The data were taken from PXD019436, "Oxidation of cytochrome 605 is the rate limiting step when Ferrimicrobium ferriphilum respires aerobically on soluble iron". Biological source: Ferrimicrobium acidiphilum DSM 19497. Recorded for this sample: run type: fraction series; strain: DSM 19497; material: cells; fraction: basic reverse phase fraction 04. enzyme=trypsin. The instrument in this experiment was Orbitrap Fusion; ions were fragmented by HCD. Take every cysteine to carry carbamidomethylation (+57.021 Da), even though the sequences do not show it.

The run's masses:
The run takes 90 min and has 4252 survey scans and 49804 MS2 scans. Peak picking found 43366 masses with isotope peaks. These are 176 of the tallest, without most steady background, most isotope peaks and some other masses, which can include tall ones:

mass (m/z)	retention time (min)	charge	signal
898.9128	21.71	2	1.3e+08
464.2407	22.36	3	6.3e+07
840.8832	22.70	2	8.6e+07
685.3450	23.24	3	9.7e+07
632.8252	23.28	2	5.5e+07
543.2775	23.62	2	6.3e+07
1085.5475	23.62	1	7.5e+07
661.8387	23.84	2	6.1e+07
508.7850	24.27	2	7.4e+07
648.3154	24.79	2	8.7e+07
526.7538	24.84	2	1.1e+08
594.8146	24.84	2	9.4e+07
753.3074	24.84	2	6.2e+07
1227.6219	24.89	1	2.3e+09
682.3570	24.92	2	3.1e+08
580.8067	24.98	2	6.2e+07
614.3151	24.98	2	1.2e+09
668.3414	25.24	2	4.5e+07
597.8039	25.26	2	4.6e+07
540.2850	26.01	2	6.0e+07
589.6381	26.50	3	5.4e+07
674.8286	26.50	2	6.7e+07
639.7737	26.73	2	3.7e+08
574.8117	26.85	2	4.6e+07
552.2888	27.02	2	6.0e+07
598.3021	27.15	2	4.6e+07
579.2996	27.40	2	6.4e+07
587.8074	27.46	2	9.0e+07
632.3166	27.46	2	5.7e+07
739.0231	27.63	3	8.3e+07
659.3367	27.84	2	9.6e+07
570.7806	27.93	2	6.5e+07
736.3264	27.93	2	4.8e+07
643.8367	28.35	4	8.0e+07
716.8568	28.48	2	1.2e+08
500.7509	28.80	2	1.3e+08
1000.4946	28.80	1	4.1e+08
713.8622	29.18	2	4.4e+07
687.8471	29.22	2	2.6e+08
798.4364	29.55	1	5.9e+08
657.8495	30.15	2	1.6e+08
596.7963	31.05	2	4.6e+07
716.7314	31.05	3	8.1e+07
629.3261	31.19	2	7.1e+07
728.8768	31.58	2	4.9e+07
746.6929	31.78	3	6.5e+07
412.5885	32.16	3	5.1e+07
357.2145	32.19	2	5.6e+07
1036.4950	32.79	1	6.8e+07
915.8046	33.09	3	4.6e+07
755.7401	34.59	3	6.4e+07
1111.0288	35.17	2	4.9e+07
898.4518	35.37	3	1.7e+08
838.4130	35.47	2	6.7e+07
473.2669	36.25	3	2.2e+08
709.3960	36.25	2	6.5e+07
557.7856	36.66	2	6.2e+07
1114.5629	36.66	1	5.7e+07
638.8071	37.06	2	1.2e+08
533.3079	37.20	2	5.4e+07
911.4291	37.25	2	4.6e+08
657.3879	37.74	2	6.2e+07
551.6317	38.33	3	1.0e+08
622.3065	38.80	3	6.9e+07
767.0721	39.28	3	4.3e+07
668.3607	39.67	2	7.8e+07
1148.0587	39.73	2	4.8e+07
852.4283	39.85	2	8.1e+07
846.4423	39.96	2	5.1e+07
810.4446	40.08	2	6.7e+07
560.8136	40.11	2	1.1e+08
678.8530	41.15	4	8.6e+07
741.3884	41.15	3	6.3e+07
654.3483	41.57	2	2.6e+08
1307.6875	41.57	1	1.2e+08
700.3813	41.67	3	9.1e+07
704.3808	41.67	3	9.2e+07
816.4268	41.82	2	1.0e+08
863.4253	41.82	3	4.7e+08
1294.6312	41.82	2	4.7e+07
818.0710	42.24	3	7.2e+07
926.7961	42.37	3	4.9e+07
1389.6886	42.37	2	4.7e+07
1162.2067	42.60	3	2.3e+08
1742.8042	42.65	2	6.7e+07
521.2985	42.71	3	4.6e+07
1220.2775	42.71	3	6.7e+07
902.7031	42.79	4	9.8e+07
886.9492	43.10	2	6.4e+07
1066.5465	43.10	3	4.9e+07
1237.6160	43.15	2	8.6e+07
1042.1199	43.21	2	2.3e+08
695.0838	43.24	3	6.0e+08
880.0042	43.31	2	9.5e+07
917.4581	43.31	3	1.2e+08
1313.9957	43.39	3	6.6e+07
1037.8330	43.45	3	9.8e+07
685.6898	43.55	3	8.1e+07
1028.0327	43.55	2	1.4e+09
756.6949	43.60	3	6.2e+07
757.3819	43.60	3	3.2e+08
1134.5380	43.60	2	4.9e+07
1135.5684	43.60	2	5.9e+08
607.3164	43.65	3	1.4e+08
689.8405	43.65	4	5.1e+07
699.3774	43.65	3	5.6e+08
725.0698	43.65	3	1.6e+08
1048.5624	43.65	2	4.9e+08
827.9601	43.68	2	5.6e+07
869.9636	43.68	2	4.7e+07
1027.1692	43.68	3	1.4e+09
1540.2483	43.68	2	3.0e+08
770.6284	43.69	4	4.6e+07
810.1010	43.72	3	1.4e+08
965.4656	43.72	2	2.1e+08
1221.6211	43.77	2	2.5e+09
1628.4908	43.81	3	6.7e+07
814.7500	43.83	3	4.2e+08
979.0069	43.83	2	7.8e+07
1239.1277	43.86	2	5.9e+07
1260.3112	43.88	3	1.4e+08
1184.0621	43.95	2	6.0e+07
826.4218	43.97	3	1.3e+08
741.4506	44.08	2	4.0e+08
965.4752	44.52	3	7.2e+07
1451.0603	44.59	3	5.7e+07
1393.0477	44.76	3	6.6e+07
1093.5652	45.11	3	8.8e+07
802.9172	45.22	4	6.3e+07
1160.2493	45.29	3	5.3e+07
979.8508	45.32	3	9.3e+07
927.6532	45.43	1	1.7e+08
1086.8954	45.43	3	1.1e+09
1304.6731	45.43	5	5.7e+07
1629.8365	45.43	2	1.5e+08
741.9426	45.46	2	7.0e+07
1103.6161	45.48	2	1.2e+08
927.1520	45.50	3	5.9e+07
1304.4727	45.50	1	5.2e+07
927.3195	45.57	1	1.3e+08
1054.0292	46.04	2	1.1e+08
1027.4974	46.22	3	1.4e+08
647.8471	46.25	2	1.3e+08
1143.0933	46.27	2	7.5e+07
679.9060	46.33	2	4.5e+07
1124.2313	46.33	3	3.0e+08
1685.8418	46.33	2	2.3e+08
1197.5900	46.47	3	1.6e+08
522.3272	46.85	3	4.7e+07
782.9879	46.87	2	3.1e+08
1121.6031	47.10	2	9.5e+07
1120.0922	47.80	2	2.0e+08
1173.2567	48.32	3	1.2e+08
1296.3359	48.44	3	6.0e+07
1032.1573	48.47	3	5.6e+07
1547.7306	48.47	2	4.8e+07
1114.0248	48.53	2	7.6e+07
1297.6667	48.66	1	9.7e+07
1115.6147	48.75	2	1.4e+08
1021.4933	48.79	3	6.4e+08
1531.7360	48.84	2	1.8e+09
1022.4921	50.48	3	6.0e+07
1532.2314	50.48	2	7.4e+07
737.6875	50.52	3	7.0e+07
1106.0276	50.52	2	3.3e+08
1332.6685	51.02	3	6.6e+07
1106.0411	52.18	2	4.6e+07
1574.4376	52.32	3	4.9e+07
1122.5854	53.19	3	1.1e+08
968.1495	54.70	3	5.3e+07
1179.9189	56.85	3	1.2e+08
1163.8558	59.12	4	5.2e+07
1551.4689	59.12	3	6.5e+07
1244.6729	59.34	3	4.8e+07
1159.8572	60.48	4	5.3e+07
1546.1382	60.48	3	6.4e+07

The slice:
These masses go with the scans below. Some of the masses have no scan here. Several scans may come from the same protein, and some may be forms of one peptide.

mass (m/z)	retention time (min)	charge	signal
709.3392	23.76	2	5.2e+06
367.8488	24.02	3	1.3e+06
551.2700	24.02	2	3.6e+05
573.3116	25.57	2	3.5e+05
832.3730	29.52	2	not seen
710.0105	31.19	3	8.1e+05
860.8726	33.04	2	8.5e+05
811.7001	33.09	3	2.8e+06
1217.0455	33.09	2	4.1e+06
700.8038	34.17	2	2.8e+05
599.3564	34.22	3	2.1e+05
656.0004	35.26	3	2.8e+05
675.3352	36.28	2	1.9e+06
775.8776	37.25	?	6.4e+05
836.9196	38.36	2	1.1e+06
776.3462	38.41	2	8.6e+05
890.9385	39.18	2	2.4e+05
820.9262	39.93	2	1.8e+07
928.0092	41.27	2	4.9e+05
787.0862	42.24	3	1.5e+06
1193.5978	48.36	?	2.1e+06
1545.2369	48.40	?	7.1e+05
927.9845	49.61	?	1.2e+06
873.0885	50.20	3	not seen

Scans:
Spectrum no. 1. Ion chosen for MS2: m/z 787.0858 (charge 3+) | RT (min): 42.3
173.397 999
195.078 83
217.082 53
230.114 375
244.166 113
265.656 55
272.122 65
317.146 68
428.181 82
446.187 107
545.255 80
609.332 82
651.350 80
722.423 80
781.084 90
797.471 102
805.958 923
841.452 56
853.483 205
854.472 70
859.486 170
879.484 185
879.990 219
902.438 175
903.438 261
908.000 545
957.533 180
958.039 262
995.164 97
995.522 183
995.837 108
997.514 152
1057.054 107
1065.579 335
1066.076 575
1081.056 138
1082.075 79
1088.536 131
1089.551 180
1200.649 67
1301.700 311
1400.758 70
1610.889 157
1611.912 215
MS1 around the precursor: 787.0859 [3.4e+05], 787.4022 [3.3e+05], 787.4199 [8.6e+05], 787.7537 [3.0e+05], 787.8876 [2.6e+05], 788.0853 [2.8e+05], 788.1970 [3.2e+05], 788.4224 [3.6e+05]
Leading candidate: TQSEVGFPLVTNQVHLSLFSR
Conf.: 99%
Protein: General stress protein 69 (yhdN1, A0A0D8FYZ2)
Assigned peaks: 217.082 [SE internal], 230.114 [b2], 317.146 [b3], 428.181 [b4-H2O], 446.187 [b4], 545.255 [b5], 609.332 [y5], 651.350 [y11²⁺], 722.423 [y6], 781.084 [prec-H2O³⁺], 805.958 [y14²⁺], 841.452 [y7-H2O], 859.486 [y7], 879.484 [y15²⁺], 879.990 [y15²⁺+i], 908.000 [y16²⁺], 957.533 [y17²⁺], 958.039 [y17²⁺+i], 1057.054 [y19-NH3²⁺], 1065.579 [y19²⁺], 1066.076 [y19²⁺+i], 1200.649 [y10], 1301.700 [y11], 1400.758 [y12], 1610.889 [y14]

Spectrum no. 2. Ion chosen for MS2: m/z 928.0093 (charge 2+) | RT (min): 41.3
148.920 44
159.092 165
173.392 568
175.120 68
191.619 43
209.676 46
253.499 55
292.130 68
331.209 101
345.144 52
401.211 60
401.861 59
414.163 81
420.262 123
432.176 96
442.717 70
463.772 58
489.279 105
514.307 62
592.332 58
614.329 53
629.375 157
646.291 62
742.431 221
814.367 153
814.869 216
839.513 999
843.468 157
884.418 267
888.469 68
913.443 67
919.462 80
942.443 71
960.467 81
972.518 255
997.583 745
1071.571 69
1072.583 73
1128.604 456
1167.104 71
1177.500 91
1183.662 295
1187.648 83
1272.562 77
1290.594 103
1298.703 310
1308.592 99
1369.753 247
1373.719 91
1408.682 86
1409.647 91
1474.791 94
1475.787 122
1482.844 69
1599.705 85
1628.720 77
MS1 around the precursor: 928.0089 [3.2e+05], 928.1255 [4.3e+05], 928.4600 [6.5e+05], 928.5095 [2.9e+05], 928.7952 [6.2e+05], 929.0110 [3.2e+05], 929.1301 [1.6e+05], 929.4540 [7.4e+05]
Leading candidate: MAGLLAGLGVETPGVTVNR
Conf.: 99%
Protein: Beta-ketoadipyl-CoA thiolase (paaJ, A0A0D8FRY3)
Assigned peaks: 175.120 [y1], 489.279 [y4], 614.329 [b7], 742.431 [y7], 843.468 [y8], 972.518 [y9], 1071.571 [y10], 1072.583 [y10+i], 1128.604 [y11], 1298.703 [y13], 1369.753 [y14], 1482.844 [y15]

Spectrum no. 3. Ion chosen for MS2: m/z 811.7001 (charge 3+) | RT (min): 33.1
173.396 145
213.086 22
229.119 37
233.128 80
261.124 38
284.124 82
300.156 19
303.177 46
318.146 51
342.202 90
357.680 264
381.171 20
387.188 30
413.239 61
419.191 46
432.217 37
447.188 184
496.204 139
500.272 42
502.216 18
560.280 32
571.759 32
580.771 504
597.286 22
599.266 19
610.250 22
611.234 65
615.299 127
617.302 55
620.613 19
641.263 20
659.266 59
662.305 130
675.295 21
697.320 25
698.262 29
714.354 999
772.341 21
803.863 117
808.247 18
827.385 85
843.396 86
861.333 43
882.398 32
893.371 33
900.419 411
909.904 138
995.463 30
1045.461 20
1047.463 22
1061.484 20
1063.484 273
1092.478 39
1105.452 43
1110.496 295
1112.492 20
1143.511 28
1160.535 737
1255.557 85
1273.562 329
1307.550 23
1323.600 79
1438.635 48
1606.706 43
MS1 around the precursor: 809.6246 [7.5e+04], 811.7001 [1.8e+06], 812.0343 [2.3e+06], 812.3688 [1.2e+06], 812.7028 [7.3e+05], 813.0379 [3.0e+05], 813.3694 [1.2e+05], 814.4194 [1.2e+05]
Leading candidate: LDIASDPDPADYPYGEPGQEQR
Conf.: 99%
Protein: L-glyceraldehyde 3-phosphate reductase (gpr4, A0A0D8FRD9)
Assigned peaks: 213.086 [DP internal], 229.119 [b2], 233.128 [YP-CO internal], 261.124 [YP internal], 284.124 [DPA internal], 300.156 [DIA internal], 303.177 [y2], 318.146 [PYG internal], 342.202 [b3], 357.680 [y6²⁺], 387.188 [DIAS internal], 413.239 [b4], 432.217 [y3], 447.188 [PADY internal], 496.204 [PDPAD internal], 500.272 [b5], 560.280 [y4], 580.771 [y10²⁺], 597.286 [b6-H2O], 615.299 [b6], 617.302 [y5], 659.266 [PDPADY internal], 662.305 [y11²⁺], 714.354 [y6], 803.863 [y14²⁺], 827.385 [b8], 843.396 [y7], 900.419 [y8], 909.904 [y16²⁺], 995.463 [b10], 1045.461 [y9-H2O], 1063.484 [y9], 1092.478 [b11-H2O], 1110.496 [b11], 1143.511 [y10-NH3], 1160.535 [y10], 1255.557 [b12-H2O], 1273.562 [b12], 1323.600 [y11], 1438.635 [y12], 1606.706 [y14]

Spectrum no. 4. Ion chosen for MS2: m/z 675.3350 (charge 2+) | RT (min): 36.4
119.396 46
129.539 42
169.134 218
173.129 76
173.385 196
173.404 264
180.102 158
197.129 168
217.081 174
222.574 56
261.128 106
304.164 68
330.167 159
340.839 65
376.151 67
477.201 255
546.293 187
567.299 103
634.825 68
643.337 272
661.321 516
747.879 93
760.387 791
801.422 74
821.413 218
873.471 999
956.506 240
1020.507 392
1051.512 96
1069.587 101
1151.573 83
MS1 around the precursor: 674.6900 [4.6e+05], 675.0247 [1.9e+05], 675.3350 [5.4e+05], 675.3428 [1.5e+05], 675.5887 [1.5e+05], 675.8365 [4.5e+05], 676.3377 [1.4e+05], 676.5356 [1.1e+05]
Leading candidate: TDLM(ox)LVDELER
Conf.: 99%
Protein: Anaerobic sulfite reductase subunit B (asrB, A0A0D8FXQ2)
Assigned peaks: 217.081 [b2], 261.128 [LM(ox) internal], 304.164 [y2], 330.167 [b3], 477.201 [b4], 546.293 [y4], 567.299 [y9²⁺], 643.337 [prec-CH4SO²⁺], 661.321 [y5], 760.387 [y6], 873.471 [y7], 956.506 [y8-CH4SO], 1020.507 [y8], 1069.587 [y9-CH4SO]

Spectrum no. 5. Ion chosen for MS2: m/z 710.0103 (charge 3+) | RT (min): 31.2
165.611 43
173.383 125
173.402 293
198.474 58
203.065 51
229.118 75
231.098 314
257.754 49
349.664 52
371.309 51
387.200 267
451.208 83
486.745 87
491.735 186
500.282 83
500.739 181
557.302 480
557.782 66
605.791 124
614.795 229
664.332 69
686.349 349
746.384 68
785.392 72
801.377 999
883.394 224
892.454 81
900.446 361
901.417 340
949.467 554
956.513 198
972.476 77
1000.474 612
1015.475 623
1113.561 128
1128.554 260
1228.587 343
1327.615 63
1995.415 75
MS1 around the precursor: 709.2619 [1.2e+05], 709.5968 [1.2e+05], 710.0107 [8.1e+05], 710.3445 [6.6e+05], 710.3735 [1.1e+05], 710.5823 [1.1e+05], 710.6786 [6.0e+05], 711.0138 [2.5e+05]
Leading candidate: DSEGRPTGTVLDVDEGIRPD
Conf.: 99%
Protein: Beta-ketoadipyl-CoA thiolase (pcaF1, A0A0D8FWB8)
Assigned peaks: 203.065 [b2], 229.118 [LD internal], 231.098 [y2], 387.200 [y3], 451.208 [b9²⁺], 491.735 [b10-H2O²⁺], 500.282 [y4], 500.739 [b10²⁺], 557.302 [y5], 605.791 [b12-H2O²⁺], 614.795 [b12²⁺], 664.332 [b13²⁺], 686.349 [y6], 801.377 [y7], 883.394 [b9-H2O], 900.446 [y8], 949.467 [b18²⁺], 972.476 [a10], 1000.474 [b10], 1015.475 [y9], 1113.561 [b11], 1128.554 [y10], 1228.587 [b12]

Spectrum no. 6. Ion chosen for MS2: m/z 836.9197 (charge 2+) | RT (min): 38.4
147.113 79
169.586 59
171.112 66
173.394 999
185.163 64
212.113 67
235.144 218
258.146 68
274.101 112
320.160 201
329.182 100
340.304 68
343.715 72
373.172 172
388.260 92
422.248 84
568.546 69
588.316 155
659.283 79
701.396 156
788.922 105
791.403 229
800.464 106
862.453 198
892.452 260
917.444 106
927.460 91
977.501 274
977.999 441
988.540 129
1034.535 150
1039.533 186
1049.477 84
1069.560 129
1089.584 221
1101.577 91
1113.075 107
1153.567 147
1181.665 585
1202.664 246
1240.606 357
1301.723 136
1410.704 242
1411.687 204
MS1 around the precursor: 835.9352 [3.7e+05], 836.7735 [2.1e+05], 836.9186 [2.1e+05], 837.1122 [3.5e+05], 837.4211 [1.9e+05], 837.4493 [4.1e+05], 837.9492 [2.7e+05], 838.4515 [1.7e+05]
Leading candidate: YVGLSNFTGW(diox)QLQK
Conf.: 85%
Protein: L-glyceraldehyde 3-phosphate reductase (gpr4, A0A0D8FRD9)
Assigned peaks: 147.113 [y1], 235.144 [a2], 258.146 [y2-NH3], 320.160 [b3], 388.260 [y3], 791.403 [y6], 892.452 [y7], 1039.533 [y8], 1153.567 [y9], 1240.606 [y10], 1410.704 [y12]

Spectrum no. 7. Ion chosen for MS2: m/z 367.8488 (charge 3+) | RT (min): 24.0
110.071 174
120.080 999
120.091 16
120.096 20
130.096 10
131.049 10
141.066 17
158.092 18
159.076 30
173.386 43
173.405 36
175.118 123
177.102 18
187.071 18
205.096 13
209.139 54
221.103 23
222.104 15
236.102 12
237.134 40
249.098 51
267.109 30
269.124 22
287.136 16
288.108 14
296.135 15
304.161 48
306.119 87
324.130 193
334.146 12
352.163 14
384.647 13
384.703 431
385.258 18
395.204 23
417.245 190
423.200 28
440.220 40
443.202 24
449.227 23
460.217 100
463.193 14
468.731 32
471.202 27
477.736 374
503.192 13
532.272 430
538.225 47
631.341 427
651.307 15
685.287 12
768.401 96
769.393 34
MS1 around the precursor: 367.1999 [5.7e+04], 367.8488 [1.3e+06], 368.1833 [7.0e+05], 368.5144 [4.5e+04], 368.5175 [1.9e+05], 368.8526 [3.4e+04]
Leading candidate: FGEHVDIER
Conf.: 99%
Protein: 5,6-dimethylbenzimidazole synthase (bluB, A0A0D8FWG3)
Assigned peaks: 110.071 [H immonium], 120.080 [F immonium], 158.092 [y1-NH3], 159.076 [GE-CO internal], 175.118 [y1], 177.102 [a2], 187.071 [GE internal], 205.096 [b2], 209.139 [HV-CO internal], 236.102 [b4²⁺], 237.134 [HV internal], 249.098 [EH-H2O internal], 267.109 [EH internal], 287.136 [y2-NH3], 304.161 [y2], 306.119 [GEH-H2O internal], 324.130 [GEH internal], 334.146 [b3], 352.163 [HVD internal], 384.703 [y6²⁺], 417.245 [y3], 423.200 [GEHV internal], 440.220 [y7-H2O²⁺], 443.202 [a4], 449.227 [y7²⁺], 468.731 [y8-H2O²⁺], 471.202 [b4], 477.736 [y8²⁺], 532.272 [y4], 631.341 [y5], 685.287 [b6], 768.401 [y6]

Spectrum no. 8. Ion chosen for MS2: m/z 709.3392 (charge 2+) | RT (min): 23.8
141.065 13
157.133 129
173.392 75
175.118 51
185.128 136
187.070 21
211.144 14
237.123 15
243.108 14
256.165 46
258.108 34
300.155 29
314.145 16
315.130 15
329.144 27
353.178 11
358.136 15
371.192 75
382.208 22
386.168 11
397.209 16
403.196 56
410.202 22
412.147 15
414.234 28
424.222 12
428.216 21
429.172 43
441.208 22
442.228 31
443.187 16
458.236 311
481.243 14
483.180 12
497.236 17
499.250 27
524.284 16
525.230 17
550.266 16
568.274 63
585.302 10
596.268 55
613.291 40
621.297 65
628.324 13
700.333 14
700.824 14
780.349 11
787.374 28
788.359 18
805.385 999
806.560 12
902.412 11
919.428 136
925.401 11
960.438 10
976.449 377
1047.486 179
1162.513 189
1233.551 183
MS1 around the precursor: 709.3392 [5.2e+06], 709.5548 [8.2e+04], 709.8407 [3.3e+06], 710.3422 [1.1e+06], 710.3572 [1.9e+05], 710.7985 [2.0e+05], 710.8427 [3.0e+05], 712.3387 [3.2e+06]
Leading candidate: ALADAGNPSYPADR
Conf.: 99%
Protein: 3-oxoacyl-[acyl-carrier-protein] synthase 2 (fabF2, A0A0D8FRM2)
Assigned peaks: 157.133 [a2], 175.118 [y1], 185.128 [b2], 187.070 [AD internal], 243.108 [AGN internal], 256.165 [b3], 258.108 [ADA internal], 300.155 [LAD internal], 315.130 [ADAG internal], 353.178 [b4-H2O], 358.136 [DAGN internal], 371.192 [b4], 403.196 [y7²⁺], 414.234 [a5], 424.222 [b5-H2O], 441.208 [y4-NH3], 442.228 [b5], 458.236 [y4], 481.243 [b6-H2O], 499.250 [b6], 585.302 [a7], 596.268 [b7-NH3], 613.291 [b7], 621.297 [y5], 700.333 [prec-H2O²⁺], 700.824 [prec-NH3²⁺], 780.349 [b9-NH3], 787.374 [y7-H2O], 788.359 [y7-NH3], 805.385 [y7], 919.428 [y8], 960.438 [b10], 976.449 [y9], 1047.486 [y10], 1162.513 [y11], 1233.551 [y12]

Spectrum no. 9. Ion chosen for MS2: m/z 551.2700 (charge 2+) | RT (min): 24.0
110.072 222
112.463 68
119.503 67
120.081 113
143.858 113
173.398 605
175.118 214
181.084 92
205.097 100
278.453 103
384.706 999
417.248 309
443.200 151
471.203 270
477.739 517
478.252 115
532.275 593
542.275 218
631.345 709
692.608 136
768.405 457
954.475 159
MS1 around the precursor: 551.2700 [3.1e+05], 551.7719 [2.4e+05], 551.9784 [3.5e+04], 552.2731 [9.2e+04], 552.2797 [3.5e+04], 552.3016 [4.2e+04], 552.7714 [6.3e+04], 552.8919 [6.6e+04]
The same neutral mass as scan 7, in a different charge state and at about the same time. The peaks in common include scan 7's b4, y1, y3, y4, y5, y6, y6²⁺ and y8²⁺.
Leading candidate: FGEHVDIER
Conf.: 99%
Protein: 5,6-dimethylbenzimidazole synthase (bluB, A0A0D8FWG3)
Assigned peaks: 110.072 [H immonium], 120.081 [F immonium], 175.118 [y1], 205.097 [b2], 384.706 [y6²⁺], 417.248 [y3], 471.203 [b4], 477.739 [y8²⁺], 532.275 [y4], 631.345 [y5], 768.405 [y6], 954.475 [y8]

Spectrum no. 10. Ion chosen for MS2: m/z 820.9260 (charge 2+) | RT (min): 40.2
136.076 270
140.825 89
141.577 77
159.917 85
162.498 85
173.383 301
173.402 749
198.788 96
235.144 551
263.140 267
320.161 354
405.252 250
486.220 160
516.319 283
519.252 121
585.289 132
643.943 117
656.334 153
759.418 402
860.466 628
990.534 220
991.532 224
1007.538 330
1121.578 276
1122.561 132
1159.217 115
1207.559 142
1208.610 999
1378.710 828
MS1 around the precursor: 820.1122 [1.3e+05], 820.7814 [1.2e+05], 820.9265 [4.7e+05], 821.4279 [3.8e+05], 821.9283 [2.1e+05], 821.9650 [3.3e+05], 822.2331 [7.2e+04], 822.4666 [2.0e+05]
Compared with scan 6, the neutral mass is about 31.99 Da lighter. Recurring here: that scan's b3. Shifted by that mass: that scan's y6 to 759.418, y7 to 860.466, y8 to 1007.538, y9 to 1121.578, y10 to 1208.610.
Leading candidate: YVGLSNFTGWQLQK
Conf.: 99%
Protein: L-glyceraldehyde 3-phosphate reductase (gpr4, A0A0D8FRD9)
Assigned peaks: 136.076 [Y immonium], 235.144 [a2], 263.140 [b2], 320.161 [b3], 516.319 [y4], 759.418 [y6], 860.466 [y7], 1007.538 [y8], 1121.578 [y9], 1208.610 [y10], 1378.710 [y12]

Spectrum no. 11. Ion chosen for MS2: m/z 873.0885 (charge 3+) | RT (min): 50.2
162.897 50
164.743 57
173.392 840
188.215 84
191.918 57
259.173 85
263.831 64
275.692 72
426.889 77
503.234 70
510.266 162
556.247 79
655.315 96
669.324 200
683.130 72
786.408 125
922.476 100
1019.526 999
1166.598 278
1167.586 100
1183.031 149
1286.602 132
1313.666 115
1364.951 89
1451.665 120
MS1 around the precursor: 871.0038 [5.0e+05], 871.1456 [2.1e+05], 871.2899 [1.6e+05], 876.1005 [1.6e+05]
Leading candidate: GGAMSVIAVAGN(deam)GSMFFPGPIVYMDK
Conf.: 90%
Protein: Fructose-1,6-bisphosphatase (glpX, A0A0D8FX58)
Assigned peaks: 503.234 [b6], 510.266 [y9²⁺], 556.247 [y4], 655.315 [y5], 922.476 [y8], 1019.526 [y9], 1166.598 [y10], 1286.602 [b15-H2O], 1313.666 [y11], 1451.665 [b16]

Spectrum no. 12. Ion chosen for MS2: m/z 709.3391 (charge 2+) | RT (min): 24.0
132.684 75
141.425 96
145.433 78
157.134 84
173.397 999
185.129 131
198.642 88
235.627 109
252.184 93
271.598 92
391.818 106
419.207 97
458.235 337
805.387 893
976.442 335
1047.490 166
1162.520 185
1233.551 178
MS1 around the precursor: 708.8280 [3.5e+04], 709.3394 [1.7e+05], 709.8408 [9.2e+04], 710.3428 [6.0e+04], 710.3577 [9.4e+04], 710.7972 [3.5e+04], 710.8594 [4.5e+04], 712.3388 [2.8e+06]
The same precursor as scan 8 and at about the same time. Recurring here: that scan's b2, y4, y7, y9, y10, y11 and y12.
Leading candidate: ALADAGNPSYPADR
Conf.: 90%
Protein: 3-oxoacyl-[acyl-carrier-protein] synthase 2 (fabF2, A0A0D8FRM2)
Assigned peaks: 157.134 [a2], 185.129 [b2], 458.235 [y4], 805.387 [y7], 976.442 [y9], 1047.490 [y10], 1162.520 [y11], 1233.551 [y12]

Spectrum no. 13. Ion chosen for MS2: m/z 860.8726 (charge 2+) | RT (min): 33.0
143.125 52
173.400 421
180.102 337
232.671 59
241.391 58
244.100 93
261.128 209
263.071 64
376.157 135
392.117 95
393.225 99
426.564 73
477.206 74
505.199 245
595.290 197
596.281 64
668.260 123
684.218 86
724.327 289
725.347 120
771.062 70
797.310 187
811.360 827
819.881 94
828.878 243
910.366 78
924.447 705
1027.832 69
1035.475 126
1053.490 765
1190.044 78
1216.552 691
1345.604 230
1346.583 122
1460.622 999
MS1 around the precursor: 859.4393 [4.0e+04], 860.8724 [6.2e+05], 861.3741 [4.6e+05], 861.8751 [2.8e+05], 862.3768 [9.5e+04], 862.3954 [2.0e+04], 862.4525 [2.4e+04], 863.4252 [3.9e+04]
Leading candidate: LM(ox)DEYQ(deam)LSESDAFR
Conf.: 99%
Protein: Putative transcriptional regulatory protein pdtaR (pdtaR, A0A0D8FS13)
Assigned peaks: 261.128 [b2], 263.071 [M(ox)D internal], 376.157 [b3], 392.117 [M(ox)DE internal], 393.225 [y3], 477.206 [a4], 505.199 [b4], 595.290 [y5], 668.260 [b5], 724.327 [y6], 797.310 [b6], 811.360 [y7], 828.878 [prec-CH4SO²⁺], 924.447 [y8], 1035.475 [y9-H2O], 1053.490 [y9], 1216.552 [y10], 1345.604 [y11], 1460.622 [y12]

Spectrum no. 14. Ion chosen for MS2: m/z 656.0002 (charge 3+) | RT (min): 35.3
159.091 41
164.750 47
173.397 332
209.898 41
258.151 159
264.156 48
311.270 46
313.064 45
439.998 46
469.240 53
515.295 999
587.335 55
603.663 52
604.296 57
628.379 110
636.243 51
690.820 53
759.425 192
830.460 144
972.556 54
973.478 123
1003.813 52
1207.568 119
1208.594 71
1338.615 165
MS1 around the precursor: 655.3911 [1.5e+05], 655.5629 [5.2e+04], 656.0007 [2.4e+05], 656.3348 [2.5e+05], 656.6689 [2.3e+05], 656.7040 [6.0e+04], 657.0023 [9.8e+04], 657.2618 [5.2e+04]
Leading candidate: GKGSGWVTAEYAMLPAATR
Conf.: 90%
Protein: Ribonuclease PH (rph, A0A0D8FXU6)
Assigned peaks: 159.091 [W immonium], 258.151 [y5²⁺], 515.295 [y5], 604.296 [b12²⁺], 628.379 [y6], 759.425 [y7], 830.460 [y8], 973.478 [b10], 1207.568 [b12], 1338.615 [b13]

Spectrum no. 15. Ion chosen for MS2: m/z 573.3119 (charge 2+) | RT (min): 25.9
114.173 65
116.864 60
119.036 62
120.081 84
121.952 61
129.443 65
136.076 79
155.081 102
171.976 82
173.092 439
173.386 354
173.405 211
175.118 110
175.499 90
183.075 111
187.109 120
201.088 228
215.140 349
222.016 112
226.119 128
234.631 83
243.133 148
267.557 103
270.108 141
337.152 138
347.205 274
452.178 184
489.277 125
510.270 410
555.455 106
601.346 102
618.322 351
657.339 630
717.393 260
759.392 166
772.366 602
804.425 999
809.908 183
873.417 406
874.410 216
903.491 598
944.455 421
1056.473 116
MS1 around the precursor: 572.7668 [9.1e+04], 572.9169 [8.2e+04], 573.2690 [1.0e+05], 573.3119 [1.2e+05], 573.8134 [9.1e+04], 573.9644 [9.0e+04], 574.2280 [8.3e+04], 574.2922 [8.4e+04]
Leading candidate: EIVSVEVQSR
Conf.: 99%
Protein: Beta-ketoadipyl-CoA thiolase (paaJ, A0A0D8FRY3)
Assigned peaks: 175.118 [y1], 215.140 [a2], 243.133 [b2], 489.277 [y4], 618.322 [y5], 657.339 [b6], 717.393 [y6], 804.425 [y7], 903.491 [y8]

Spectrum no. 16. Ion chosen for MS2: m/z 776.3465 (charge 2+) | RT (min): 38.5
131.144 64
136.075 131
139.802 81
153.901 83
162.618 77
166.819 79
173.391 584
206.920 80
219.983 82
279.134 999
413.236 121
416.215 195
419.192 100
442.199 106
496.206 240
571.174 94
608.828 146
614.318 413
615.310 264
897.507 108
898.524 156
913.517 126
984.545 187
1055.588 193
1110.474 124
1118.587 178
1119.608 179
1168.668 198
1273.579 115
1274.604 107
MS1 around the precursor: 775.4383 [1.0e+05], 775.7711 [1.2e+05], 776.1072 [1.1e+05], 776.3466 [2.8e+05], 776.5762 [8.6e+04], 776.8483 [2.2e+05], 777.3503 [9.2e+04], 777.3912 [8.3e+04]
Relative to scan 3, this peptide measures about 881.40 Da lighter. The peaks in common include that scan's b4, b6, b11 and b12. Shifted by that mass: that scan's y10 to 279.134 (y2 here), y11 to 442.199 (y3 here).
Leading candidate: LDIASDPDPADYPY
Conf.: 75%
Protein: L-glyceraldehyde 3-phosphate reductase (gpr4, A0A0D8FRD9), if the peptide is right
Assigned peaks: 136.075 [Y immonium], 279.134 [y2], 413.236 [b4], 442.199 [y3], 496.206 [PDPAD internal], 615.310 [b6], 1110.474 [b11], 1273.579 [b12]

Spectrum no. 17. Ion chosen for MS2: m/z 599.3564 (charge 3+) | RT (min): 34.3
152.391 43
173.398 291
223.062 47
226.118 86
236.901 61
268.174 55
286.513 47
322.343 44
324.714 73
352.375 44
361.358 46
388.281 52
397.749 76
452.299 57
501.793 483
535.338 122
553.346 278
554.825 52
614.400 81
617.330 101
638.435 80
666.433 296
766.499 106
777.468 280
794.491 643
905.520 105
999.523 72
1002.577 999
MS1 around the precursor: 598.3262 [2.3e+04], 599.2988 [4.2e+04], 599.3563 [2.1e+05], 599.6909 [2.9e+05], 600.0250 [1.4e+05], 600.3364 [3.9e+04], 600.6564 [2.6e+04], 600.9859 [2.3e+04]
Leading candidate: VRPVTLQPQYNLLVR
Conf.: 99%
Protein: L-glyceraldehyde 3-phosphate reductase (gpr4, A0A0D8FRD9)
Assigned peaks: 226.118 [QP internal], 268.174 [b5-H2O²⁺], 324.714 [b6-H2O²⁺], 397.749 [b7²⁺], 452.299 [b4], 501.793 [y8²⁺], 535.338 [b5-H2O], 553.346 [b5], 614.400 [y5], 638.435 [a6], 666.433 [b6], 766.499 [a7], 777.468 [y6], 794.491 [b7], 905.520 [y7], 1002.577 [y8]

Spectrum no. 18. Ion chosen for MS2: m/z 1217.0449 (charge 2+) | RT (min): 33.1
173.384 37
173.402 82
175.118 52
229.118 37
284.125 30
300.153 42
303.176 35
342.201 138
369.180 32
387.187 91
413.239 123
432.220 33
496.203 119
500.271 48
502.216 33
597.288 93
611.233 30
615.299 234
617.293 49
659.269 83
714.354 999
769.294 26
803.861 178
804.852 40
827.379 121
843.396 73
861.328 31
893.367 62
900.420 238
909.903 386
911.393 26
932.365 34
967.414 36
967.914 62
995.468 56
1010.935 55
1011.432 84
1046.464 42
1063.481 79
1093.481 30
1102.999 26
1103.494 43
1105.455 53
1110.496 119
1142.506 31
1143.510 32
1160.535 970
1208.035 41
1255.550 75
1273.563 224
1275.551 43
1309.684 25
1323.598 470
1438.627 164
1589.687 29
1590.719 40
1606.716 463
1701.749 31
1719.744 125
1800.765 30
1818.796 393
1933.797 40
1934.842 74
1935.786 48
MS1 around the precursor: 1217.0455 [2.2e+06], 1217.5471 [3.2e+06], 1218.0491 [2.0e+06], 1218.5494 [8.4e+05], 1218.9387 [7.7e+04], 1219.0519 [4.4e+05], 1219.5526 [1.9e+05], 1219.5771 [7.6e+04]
The same neutral mass as scan 3, in a different charge state and at about the same time. Recurring here: that scan's y8, y9, y10, y11, y12, y14, y14²⁺ and y16²⁺.
Leading candidate: LDIASDPDPADYPYGEPGQEQR
Conf.: 99%
Protein: L-glyceraldehyde 3-phosphate reductase (gpr4, A0A0D8FRD9)
Assigned peaks: 175.118 [y1], 229.118 [b2], 284.125 [DPA internal], 300.153 [DIA internal], 303.176 [y2], 342.201 [b3], 387.187 [DIAS internal], 413.239 [b4], 432.220 [y3], 496.203 [PDPAD internal], 500.271 [b5], 597.288 [b6-H2O], 615.299 [b6], 659.269 [PDPADY internal], 714.354 [y6], 803.861 [y14²⁺], 827.379 [b8], 843.396 [y7], 900.420 [y8], 909.903 [y16²⁺], 967.414 [y17²⁺], 967.914 [y17²⁺+i], 995.468 [b10], 1010.935 [y18²⁺], 1011.432 [y18²⁺+i], 1063.481 [y9], 1102.999 [y20²⁺], 1103.494 [y20²⁺+i], 1110.496 [b11], 1143.510 [y10-NH3], 1160.535 [y10], 1208.035 [prec-H2O²⁺], 1255.550 [b12-H2O], 1273.563 [b12], 1323.598 [y11], 1438.627 [y12], 1589.687 [y14-NH3], 1606.716 [y14], 1719.744 [b16], 1818.796 [y16]

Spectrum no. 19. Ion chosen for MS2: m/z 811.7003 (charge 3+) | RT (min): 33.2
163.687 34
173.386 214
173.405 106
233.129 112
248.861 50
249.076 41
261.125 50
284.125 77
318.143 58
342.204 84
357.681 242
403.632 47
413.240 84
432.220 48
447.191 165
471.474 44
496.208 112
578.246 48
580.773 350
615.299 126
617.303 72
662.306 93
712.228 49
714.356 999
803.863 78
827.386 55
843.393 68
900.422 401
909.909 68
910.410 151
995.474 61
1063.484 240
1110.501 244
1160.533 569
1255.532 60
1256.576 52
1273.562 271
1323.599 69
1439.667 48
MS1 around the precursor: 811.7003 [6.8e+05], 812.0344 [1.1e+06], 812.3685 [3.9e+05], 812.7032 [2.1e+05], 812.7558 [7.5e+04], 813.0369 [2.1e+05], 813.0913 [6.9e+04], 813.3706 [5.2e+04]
Same precursor as scan 3 and at about the same time. Shared peaks include that scan's y8, y9, y10, y10²⁺, y11, y11²⁺, y14²⁺ and y16²⁺.
Leading candidate: LDIASDPDPADYPYGEPGQEQR
Conf.: 99%
Protein: L-glyceraldehyde 3-phosphate reductase (gpr4, A0A0D8FRD9)
Assigned peaks: 233.129 [YP-CO internal], 261.125 [YP internal], 284.125 [DPA internal], 342.204 [b3], 357.681 [y6²⁺], 413.240 [b4], 432.220 [y3], 447.191 [PADY internal], 496.208 [PDPAD internal], 580.773 [y10²⁺], 615.299 [b6], 617.303 [y5], 662.306 [y11²⁺], 714.356 [y6], 803.863 [y14²⁺], 827.386 [b8], 843.393 [y7], 900.422 [y8], 909.909 [y16²⁺], 995.474 [b10], 1063.484 [y9], 1110.501 [b11], 1160.533 [y10], 1273.562 [b12], 1323.599 [y11]

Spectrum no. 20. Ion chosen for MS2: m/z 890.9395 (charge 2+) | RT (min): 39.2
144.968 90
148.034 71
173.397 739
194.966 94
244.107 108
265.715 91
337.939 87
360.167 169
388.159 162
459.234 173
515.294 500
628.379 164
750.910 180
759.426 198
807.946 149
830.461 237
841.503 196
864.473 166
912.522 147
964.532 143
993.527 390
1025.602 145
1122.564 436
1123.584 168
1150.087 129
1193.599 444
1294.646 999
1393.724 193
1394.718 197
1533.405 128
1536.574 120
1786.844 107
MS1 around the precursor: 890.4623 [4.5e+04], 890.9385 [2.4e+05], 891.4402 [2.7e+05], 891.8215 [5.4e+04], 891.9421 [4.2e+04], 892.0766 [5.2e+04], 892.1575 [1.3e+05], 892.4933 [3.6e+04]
Against scan 14, this peptide measures about 185.11 Da lighter. The peaks in common include scan 14's y5, y6, y7 and y8.
Leading candidate: GSGWVTAEYAMLPAATR
Conf.: 99%
Protein: Ribonuclease PH (rph, A0A0D8FXU6)
Assigned peaks: 244.107 [GW internal], 360.167 [a4], 388.159 [b4], 515.294 [y5], 628.379 [y6], 759.426 [y7], 830.461 [y8], 993.527 [y9], 1122.564 [y10], 1193.599 [y11], 1294.646 [y12], 1393.724 [y13], 1394.718 [y13+i]

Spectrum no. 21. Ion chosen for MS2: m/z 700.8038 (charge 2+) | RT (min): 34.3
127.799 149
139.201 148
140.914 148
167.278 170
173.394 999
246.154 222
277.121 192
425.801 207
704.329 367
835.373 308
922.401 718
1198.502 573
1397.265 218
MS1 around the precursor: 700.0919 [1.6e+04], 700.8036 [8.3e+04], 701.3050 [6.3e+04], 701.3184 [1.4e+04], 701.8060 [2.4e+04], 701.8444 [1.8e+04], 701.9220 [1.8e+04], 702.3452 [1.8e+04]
Leading candidate: TTFESMLDDDAR
Conf.: 90%
Protein: 5,6-dimethylbenzimidazole synthase (bluB, A0A0D8FWG3)
Assigned peaks: 246.154 [y2], 277.121 [FE internal], 704.329 [y6], 835.373 [y7], 922.401 [y8], 1198.502 [y10]

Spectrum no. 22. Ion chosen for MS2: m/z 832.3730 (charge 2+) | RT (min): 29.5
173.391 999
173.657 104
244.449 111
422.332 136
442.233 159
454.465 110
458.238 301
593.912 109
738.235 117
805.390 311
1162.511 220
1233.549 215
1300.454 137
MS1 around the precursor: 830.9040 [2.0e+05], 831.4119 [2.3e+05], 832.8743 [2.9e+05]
Against scan 8, the neutral mass is about 246.07 Da heavier. Shared peaks include scan 8's y4, y7, y11 and y12.
Leading candidate: DMALADAGNPSYPADR
Conf.: 90%
Protein: 3-oxoacyl-[acyl-carrier-protein] synthase 2 (fabF2, A0A0D8FRM2)
Assigned peaks: 458.238 [y4], 805.390 [y7], 1162.511 [y11], 1233.549 [y12]

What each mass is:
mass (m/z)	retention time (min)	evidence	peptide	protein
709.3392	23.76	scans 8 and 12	ALADAGNPSYPADR	fabF2
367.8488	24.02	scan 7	FGEHVDIER	bluB
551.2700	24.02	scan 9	FGEHVDIER	bluB
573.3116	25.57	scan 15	EIVSVEVQSR	paaJ
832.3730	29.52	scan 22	DMALADAGNPSYPADR	fabF2
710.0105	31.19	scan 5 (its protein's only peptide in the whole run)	DSEGRPTGTVLDVDEGIRPD	pcaF1 (rests on one peptide)
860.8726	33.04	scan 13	LM(ox)DEYQ(deam)LSESDAFR	pdtaR
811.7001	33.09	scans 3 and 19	LDIASDPDPADYPYGEPGQEQR	gpr4
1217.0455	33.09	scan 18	LDIASDPDPADYPYGEPGQEQR	gpr4
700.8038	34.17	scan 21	TTFESMLDDDAR	bluB
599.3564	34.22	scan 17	VRPVTLQPQYNLLVR	gpr4
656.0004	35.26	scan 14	GKGSGWVTAEYAMLPAATR	rph
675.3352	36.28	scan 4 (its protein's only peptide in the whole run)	TDLM(ox)LVDELER	asrB (rests on one peptide)
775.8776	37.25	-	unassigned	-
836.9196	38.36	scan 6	YVGLSNFTGW(diox)QLQK	gpr4
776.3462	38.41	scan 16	LDIASDPDPADYPY (uncertain)	gpr4, if the peptide is right
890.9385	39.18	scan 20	GSGWVTAEYAMLPAATR	rph
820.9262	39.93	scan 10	YVGLSNFTGWQLQK	gpr4
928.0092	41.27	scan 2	MAGLLAGLGVETPGVTVNR	paaJ
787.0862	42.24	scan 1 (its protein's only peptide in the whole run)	TQSEVGFPLVTNQVHLSLFSR	yhdN1 (rests on one peptide)
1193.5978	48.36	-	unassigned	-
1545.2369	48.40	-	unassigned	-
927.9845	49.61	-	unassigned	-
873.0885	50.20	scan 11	GGAMSVIAVAGN(deam)GSMFFPGPIVYMDK	glpX

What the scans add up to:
- Scans 2 and 15: 2 peptides of Beta-ketoadipyl-CoA thiolase (paaJ, A0A0D8FRY3). These scans cover residues 69-87 and 203-212 of its 399 residues.
- Scans 3, 6, 10, 17, 18 and 19: 3 peptides of L-glyceraldehyde 3-phosphate reductase (gpr4, A0A0D8FRD9). These scans cover residues 150-163, 174-188 and 316-337 of its 345 residues. Scan 16 may belong here too.
- Scans 7, 9 and 21: 2 peptides of 5,6-dimethylbenzimidazole synthase (bluB, A0A0D8FWG3). These scans cover residues 72-83 and 207-215 of its 228 residues.
- Scans 8, 12 and 22: 2 peptides of 3-oxoacyl-[acyl-carrier-protein] synthase 2 (fabF2, A0A0D8FRM2). These scans cover residues 78-93 of its 400 residues.
- Scans 14 and 20: 2 peptides of Ribonuclease PH (rph, A0A0D8FXU6). These scans cover residues 55-73 of its 243 residues.